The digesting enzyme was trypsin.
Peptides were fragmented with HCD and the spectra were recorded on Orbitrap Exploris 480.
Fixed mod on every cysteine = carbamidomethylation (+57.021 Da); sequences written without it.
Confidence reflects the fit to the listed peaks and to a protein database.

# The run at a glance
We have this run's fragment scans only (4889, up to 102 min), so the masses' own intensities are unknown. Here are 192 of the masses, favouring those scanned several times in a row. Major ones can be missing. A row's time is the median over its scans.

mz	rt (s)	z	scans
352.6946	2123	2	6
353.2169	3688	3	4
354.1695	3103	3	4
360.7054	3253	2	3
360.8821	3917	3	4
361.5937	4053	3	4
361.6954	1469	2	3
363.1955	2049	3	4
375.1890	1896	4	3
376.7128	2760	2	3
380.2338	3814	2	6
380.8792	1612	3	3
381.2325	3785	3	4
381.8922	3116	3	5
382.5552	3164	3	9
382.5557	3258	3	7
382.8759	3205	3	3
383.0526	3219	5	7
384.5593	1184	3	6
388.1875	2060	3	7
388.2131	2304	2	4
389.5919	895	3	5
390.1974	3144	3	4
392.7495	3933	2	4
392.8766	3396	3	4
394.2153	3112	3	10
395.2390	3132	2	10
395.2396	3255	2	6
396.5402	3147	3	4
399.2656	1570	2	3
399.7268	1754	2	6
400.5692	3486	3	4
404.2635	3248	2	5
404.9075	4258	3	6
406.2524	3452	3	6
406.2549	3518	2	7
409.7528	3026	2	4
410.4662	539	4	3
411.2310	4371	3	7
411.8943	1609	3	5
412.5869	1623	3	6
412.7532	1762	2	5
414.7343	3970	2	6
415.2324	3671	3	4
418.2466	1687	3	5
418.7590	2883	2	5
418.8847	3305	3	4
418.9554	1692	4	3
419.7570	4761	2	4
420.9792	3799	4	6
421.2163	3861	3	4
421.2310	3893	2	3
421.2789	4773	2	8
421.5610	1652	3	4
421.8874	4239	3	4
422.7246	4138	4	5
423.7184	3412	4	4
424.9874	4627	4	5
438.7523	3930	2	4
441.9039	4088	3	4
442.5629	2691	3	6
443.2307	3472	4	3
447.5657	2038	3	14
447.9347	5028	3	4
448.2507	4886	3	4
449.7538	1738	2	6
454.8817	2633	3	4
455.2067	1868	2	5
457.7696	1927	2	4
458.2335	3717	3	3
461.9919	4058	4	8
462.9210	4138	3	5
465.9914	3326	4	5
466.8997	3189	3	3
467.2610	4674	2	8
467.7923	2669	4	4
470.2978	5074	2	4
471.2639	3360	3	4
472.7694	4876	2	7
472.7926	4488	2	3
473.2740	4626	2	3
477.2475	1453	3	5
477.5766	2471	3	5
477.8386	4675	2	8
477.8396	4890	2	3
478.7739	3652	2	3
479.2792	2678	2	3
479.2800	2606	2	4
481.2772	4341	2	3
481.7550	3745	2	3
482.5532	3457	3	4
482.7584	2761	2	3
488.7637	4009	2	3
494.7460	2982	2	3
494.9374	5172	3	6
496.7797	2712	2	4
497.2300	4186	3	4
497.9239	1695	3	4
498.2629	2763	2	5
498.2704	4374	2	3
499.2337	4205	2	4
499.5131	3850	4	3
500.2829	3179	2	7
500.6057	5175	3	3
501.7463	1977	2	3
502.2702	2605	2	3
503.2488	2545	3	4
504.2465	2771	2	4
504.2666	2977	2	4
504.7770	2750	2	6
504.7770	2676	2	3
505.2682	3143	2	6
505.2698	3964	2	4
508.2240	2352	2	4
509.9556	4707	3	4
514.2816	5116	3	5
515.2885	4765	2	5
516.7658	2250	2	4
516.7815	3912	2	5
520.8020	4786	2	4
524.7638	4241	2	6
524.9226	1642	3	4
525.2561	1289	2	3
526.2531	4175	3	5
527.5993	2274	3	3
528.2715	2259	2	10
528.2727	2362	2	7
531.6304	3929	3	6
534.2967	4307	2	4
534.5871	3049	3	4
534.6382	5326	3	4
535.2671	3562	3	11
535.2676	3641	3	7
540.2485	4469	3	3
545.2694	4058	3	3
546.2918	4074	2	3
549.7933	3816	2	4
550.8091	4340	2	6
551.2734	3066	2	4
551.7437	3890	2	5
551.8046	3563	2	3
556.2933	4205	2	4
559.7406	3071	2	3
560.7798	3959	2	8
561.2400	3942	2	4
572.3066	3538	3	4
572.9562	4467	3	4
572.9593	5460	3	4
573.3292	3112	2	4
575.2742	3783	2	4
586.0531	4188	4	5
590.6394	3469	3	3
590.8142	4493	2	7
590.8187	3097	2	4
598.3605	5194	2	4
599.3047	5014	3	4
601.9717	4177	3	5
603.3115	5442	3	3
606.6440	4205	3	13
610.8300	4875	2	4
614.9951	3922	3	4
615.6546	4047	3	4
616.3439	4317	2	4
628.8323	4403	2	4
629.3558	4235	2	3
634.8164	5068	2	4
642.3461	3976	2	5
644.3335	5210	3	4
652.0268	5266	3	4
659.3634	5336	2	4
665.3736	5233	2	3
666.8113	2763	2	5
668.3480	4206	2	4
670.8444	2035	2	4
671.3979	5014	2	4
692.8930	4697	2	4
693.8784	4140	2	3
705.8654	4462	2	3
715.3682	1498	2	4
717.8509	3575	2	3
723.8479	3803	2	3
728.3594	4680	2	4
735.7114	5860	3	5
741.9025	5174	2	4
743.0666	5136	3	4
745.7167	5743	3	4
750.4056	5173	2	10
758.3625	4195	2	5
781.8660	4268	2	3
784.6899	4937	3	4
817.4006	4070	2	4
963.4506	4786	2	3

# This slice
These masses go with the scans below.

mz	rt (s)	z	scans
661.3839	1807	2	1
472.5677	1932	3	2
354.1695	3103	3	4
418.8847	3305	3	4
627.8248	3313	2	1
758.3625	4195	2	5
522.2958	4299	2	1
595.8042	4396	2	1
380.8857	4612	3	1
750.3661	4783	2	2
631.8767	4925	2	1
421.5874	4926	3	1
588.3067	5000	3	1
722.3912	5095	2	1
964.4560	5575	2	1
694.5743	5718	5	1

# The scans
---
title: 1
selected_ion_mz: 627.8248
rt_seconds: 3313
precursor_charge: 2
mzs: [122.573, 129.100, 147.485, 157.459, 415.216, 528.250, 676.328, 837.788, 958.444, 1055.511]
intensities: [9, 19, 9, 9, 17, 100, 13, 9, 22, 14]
Matched peaks: y5+ 676.328, y8+ 958.444, y9+ 1055.511, y9++ 528.250
Sequence: KAPPANPFCPR
Confidence: 0.90

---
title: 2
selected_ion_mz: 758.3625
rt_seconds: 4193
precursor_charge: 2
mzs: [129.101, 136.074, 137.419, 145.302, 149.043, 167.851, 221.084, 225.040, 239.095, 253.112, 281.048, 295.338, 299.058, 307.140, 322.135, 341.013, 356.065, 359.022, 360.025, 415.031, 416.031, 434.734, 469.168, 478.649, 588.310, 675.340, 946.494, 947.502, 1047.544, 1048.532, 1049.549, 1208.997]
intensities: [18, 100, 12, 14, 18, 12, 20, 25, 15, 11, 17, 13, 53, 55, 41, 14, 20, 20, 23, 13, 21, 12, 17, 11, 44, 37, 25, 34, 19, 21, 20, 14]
Matched peaks: y2+ 307.140, y5+ 588.310, y6+ 675.340, y9+ 946.494, y10+ 1047.544, b3+ 322.135, b4+ 469.168, y1-H2O+ 129.101, Imm-Y 136.074
Sequence: TGYM(+15.99)TGTISPAICK
Confidence: 0.90

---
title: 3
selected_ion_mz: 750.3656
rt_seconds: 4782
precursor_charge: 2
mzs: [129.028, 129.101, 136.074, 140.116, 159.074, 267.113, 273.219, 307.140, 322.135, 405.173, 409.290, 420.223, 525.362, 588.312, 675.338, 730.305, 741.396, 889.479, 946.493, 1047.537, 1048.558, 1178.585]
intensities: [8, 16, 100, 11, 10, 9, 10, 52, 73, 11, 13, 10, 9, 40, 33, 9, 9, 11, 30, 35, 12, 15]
Against scan 2, the neutral mass is about 15.99 Da lighter. The peaks in common include scan 2's b3+, y2+, y5+, y6+, y9+ and y10+.
Matched peaks: y2+ 307.140, y3+ 420.223, y5+ 588.312, y6+ 675.338, y8+ 889.479, y9+ 946.493, y10+ 1047.537, y11+ 1178.585, b2+ 159.074, b3+ 322.135, y1-H2O+ 129.101, Imm-Y 136.074
Sequence: TGYMTGTISPAICK
Confidence: 0.99

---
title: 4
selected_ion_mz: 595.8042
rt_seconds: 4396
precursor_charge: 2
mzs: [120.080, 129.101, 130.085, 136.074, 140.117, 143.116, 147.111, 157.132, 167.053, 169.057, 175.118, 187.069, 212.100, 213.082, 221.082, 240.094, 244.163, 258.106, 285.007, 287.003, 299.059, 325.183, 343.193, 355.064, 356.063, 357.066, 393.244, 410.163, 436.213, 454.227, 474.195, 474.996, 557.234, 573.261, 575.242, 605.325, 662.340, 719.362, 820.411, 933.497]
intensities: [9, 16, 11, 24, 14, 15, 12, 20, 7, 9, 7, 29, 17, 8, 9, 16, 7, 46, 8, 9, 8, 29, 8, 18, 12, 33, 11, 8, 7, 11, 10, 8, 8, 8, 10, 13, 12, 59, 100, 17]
Matched peaks: y1+ 147.111, y3+ 393.244, y5+ 605.325, y6+ 662.340, y7+ 719.362, y8+ 820.411, y9+ 933.497, b2+ 187.069, b3+ 258.106, y1-H2O+ 129.101, y1-NH3+ 130.085, b2-H2O+ 169.057, b3-H2O+ 240.094, b5-H2O+ 454.227, internal-GGP 212.100, internal-PD 213.082, internal-GAIT 343.193, Imm-F 120.080
Sequence: EGAITGGPDFVK
Confidence: 0.99

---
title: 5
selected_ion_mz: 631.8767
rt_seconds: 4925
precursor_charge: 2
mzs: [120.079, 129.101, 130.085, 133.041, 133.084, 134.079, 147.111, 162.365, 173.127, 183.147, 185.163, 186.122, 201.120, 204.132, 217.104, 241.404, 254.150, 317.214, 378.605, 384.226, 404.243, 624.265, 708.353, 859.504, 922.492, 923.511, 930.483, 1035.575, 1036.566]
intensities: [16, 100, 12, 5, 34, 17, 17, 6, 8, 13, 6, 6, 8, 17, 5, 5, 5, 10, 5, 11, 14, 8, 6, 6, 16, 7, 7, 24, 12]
Matched peaks: y1+ 147.111, y2+ 204.132, y3+ 317.214, y4+ 404.243, y9+ 922.492, y10+ 1035.575, b8+ 859.504, y1-H2O+ 129.101, y1-NH3+ 130.085, y2-H2O+ 186.122, Imm-F 120.079
Sequence: KVLSNGFISLGK
Confidence: 0.99

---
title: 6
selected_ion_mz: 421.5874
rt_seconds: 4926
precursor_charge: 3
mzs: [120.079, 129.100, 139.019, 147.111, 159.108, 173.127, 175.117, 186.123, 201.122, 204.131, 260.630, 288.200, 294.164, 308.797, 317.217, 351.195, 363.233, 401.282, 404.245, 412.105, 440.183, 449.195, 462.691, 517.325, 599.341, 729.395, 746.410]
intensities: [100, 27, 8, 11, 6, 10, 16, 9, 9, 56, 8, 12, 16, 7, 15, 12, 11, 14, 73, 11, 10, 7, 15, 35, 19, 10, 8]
The same neutral mass as scan 5, at another charge and at about the same time. The peaks in common include that scan's y1+, y2+, y3+ and y4+.
Matched peaks: y1+ 147.111, y2+ 204.131, y3+ 317.217, y3++ 159.108, y4+ 404.245, y5+ 517.325, b6+ 599.341, b7+ 746.410, y1-H2O+ 129.100, y2-H2O+ 186.123, b7-NH3+ 729.395, internal-LS-CO 173.127, internal-LS 201.122, Imm-F 120.079
Sequence: KVLSNGFISLGK
Confidence: 0.99

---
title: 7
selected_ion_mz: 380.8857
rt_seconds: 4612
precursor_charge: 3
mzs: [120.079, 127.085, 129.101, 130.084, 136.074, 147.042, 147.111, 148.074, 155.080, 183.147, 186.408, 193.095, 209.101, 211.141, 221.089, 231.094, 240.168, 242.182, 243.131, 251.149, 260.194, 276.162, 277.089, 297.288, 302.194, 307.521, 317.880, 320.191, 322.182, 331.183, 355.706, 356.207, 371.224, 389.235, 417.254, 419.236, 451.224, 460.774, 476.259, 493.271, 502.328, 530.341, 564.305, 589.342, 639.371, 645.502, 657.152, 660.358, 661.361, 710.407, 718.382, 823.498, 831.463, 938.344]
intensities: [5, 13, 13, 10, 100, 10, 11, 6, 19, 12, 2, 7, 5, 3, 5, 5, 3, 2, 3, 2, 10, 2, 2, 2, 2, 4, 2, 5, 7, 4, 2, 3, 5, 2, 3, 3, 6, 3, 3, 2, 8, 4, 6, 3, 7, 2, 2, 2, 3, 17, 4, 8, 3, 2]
Matched peaks: y1+ 147.111, y2+ 260.194, y3+ 389.235, y4+ 502.328, y5+ 639.371, y5++ 320.191, y6+ 710.407, y6++ 355.706, y7+ 823.498, y8++ 460.774, y8+++ 307.521, b2+ 221.089, y1-H2O+ 129.101, y1-NH3+ 130.084, y2-H2O+ 242.182, y3-H2O+ 371.224, a2+ 193.095, internal-GP-CO 127.085, internal-GP 155.080, internal-PI-CO 183.147, internal-AH 209.101, internal-PI 211.141, internal-IE 243.131, internal-HI 251.149, internal-IAH 322.182, internal-PIAH 419.236, internal-AHIE 451.224, internal-HIEL 493.271, internal-PIAHIE 661.361, Imm-Y 136.074
Sequence: YGPIAHIELK
Confidence: 0.99

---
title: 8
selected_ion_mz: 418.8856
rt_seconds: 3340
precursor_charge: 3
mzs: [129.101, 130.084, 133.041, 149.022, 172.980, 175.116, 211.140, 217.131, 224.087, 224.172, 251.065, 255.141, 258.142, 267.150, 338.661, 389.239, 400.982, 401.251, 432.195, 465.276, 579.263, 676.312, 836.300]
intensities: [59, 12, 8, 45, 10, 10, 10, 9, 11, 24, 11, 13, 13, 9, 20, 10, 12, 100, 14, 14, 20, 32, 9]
Matched peaks: y1+ 175.116, y3+ 432.195, y4+ 579.263, y5+ 676.312, y5++ 338.661, b5+ 465.276, y2-NH3+ 255.141, Imm-C(cam) 133.041
Sequence: KAPPANPFCPR
Confidence: 0.99

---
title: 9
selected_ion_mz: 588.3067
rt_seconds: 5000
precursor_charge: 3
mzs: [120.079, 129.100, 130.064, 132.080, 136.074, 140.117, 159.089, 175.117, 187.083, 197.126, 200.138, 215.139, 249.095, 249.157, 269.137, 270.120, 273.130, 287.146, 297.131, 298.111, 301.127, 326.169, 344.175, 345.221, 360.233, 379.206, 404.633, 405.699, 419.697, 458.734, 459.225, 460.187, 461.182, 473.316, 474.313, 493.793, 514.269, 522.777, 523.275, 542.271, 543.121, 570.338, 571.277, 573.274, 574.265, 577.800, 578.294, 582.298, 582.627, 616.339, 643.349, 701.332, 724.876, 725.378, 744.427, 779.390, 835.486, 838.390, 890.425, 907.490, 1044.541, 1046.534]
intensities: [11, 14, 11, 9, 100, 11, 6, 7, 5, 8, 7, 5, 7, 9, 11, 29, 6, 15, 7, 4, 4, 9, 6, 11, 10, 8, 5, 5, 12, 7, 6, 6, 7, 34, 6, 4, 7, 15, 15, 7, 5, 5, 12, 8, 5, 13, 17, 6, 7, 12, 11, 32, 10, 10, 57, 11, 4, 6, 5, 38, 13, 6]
Matched peaks: y3+ 360.233, y4+ 473.316, y7+ 744.427, y8+ 907.490, y9+ 1044.541, y9++ 522.777, y11++ 643.349, y12++ 724.876, y1-H2O+ 129.100, y5-H2O+ 570.338, y9-NH3++ 514.269, y10-H2O++ 577.800, y10-NH3++ 578.294, b2-H2O+ 297.131, b2-NH3+ 298.111, b3-H2O+ 460.187, b3-NH3+ 461.182, b4-H2O+ 573.274, b4-NH3+ 574.265, b5-H2O+ 701.332, b6-H2O+ 838.390, b6-H2O++ 419.697, a2+ 287.146, precursor-H2O+++ 582.298, precursor-NH3+++ 582.627, internal-HY-CO 273.130, internal-HY 301.127, internal-LQH 379.206, Imm-Y 136.074, Imm-W 159.089, y9++ iso1 523.275, y12++ iso1 725.378
Sequence: QWYLQHYGVDIGRK
Confidence: 0.99

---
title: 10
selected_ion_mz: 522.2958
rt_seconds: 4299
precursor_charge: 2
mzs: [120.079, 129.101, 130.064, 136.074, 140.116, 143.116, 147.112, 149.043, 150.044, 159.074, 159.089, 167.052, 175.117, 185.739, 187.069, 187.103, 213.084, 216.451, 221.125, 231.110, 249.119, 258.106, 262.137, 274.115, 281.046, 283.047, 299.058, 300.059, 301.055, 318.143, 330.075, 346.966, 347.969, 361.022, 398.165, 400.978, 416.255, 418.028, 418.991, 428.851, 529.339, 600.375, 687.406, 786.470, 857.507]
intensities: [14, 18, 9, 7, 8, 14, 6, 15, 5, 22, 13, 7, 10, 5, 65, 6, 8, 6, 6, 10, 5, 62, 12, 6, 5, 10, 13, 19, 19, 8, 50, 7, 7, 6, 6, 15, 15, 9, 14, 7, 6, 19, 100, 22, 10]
Matched peaks: y1+ 175.117, y4+ 416.255, y5+ 529.339, y6+ 600.375, y7+ 687.406, y8+ 786.470, y9+ 857.507, b2+ 187.069, b3+ 258.106, a2+ 159.074
Sequence: DAAVSAIVAAR
Confidence: 0.99

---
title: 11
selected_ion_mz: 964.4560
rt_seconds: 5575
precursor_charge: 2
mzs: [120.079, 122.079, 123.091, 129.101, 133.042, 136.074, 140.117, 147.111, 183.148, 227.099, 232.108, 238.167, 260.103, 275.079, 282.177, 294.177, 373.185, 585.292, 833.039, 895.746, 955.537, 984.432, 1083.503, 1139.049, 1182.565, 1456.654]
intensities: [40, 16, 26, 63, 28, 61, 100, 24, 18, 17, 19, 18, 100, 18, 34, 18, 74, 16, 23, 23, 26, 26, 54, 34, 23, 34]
Matched peaks: y1+ 147.111, y2+ 294.177, y8+ 984.432, y9+ 1083.503, y10+ 1182.565, b2+ 260.103, b3+ 373.185, y1-H2O+ 129.101, a2+ 232.108, internal-CN 275.079, Imm-F 120.079, Imm-C(cam) 133.042
Sequence: VCLVCNVVCNSETVFK
Confidence: 0.99

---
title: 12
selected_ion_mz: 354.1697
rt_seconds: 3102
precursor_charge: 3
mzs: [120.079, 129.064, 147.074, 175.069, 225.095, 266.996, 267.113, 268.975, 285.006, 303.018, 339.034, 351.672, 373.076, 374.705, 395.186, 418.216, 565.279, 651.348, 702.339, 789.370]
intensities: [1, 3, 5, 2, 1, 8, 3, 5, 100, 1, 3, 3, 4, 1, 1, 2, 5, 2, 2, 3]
Matched peaks: y3+ 418.216, y4+ 565.279, y5+ 702.339, y5++ 351.672, y6+ 789.370, y6++ 395.186, b2+ 175.069, a2+ 147.074, Imm-F 120.079
Sequence: SSPSHFGWR
Confidence: 0.90

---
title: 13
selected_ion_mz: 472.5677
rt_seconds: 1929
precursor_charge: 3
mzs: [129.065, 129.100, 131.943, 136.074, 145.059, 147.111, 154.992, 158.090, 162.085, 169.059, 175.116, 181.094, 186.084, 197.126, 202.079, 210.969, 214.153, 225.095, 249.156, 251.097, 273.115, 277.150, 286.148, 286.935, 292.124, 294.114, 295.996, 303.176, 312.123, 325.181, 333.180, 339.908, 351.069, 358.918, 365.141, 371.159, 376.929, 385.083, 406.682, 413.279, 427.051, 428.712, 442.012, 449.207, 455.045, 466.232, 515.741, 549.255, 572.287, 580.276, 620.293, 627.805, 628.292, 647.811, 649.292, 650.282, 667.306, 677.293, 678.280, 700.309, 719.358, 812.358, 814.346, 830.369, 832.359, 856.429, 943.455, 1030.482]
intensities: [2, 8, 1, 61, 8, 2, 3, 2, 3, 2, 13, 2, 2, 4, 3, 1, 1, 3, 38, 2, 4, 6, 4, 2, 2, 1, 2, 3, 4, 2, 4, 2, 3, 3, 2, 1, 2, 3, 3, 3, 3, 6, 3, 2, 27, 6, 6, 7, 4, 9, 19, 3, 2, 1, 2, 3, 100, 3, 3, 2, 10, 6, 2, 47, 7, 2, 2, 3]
Matched peaks: y1+ 175.116, y3+ 333.180, y5+ 549.255, y6+ 620.293, y7+ 719.358, y8+ 856.429, y8++ 428.712, y9+ 943.455, y10+ 1030.482, y10++ 515.741, y11++ 572.287, b2+ 145.059, b3+ 273.115, y1-NH3+ 158.090, y12-NH3++ 627.805
Sequence: SGQISSHVASESAR
Confidence: 0.99

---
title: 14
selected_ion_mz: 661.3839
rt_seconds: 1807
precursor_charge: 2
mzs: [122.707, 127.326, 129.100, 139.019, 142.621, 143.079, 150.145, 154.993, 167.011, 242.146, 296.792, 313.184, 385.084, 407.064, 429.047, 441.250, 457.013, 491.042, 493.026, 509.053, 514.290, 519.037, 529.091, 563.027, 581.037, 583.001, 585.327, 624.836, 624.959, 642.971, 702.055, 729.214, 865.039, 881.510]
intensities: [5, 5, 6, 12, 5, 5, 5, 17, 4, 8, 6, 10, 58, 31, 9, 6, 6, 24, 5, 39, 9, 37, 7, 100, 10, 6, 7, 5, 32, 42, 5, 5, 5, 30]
Matched peaks: y5+ 514.290, y6+ 585.327, y9+ 881.510, b3+ 242.146, b4+ 313.184, y1-H2O+ 129.100
Sequence: VAAAQPAKAPQAAK
Confidence: 0.90

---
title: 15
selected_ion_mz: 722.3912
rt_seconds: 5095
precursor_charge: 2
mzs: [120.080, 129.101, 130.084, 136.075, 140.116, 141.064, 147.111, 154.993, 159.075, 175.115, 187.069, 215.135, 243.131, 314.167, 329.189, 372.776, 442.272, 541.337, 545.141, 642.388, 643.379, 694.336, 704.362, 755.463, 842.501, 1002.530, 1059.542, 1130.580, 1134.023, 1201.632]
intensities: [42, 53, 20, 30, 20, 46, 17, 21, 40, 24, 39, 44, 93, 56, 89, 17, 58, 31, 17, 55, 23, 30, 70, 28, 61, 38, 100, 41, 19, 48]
Matched peaks: y1+ 175.115, y3+ 329.189, y4+ 442.272, y5+ 541.337, y6+ 642.388, y7+ 755.463, y8+ 842.501, y9+ 1002.530, y10+ 1059.542, y11+ 1130.580, y12+ 1201.632, b2+ 243.131, b3+ 314.167, a2+ 215.135
Sequence: LEAAGCSLTVLPGR
Confidence: 0.90

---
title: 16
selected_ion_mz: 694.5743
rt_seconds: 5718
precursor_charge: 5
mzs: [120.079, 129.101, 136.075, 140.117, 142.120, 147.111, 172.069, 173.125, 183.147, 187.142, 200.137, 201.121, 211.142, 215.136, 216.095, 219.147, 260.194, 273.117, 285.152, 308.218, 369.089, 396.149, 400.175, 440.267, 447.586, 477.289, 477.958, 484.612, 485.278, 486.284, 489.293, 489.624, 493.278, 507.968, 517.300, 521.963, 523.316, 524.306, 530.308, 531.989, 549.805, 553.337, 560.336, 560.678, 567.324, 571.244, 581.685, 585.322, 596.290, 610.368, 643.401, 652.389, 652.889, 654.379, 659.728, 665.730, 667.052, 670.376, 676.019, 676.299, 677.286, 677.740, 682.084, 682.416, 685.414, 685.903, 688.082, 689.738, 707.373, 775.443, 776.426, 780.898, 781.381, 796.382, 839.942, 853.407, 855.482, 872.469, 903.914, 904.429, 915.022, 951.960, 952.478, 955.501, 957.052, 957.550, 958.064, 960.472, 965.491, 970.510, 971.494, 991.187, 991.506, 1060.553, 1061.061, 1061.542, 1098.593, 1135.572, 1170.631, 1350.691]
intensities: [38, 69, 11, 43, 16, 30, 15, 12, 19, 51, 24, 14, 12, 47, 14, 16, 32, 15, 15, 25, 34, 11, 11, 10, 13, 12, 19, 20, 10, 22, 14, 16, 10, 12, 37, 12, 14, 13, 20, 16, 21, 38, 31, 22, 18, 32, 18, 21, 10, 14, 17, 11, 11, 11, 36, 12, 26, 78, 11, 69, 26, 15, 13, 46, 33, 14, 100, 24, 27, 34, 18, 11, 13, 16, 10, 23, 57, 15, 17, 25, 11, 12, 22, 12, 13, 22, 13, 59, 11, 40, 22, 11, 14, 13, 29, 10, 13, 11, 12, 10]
Matched peaks: y1+ 147.111, y2+ 260.194, y3++ 187.142, y6+ 643.401, y8+ 855.482, y9+ 970.510, y10+ 1098.593, y10++ 549.805, y11++ 585.322, y13++ 670.376, y15++ 775.443, y15+++ 517.300, y21++ 1060.553, y21+++ 707.373, b2+ 215.136, b15++ 780.898, b18++ 960.472, y1-H2O+ 129.101, b6-H2O+ 596.290, b18-NH3++ 951.960, internal-TNG 273.117, internal-NGL 285.152, internal-NGLD 400.175, internal-PGGPFD 571.244, Imm-F 120.079, y21++ iso1 1061.061
Sequence: ITNGLDLEDKLHPGGPFDPLGLAKDPDQAAILK
Confidence: 0.90

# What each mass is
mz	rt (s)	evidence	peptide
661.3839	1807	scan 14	VAAAQPAKAPQAAK
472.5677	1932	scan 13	SGQISSHVASESAR
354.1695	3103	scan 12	SSPSHFGWR
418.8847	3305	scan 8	KAPPANPFCPR
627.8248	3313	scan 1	KAPPANPFCPR
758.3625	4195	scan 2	TGYM(+15.99)TGTISPAICK
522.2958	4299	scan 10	DAAVSAIVAAR
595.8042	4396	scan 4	EGAITGGPDFVK
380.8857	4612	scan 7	YGPIAHIELK
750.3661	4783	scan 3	TGYMTGTISPAICK
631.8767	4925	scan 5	KVLSNGFISLGK
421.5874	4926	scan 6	KVLSNGFISLGK
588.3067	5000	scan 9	QWYLQHYGVDIGRK
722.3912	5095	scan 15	LEAAGCSLTVLPGR
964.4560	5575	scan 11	VCLVCNVVCNSETVFK
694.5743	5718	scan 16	ITNGLDLEDKLHPGGPFDPLGLAKDPDQAAILK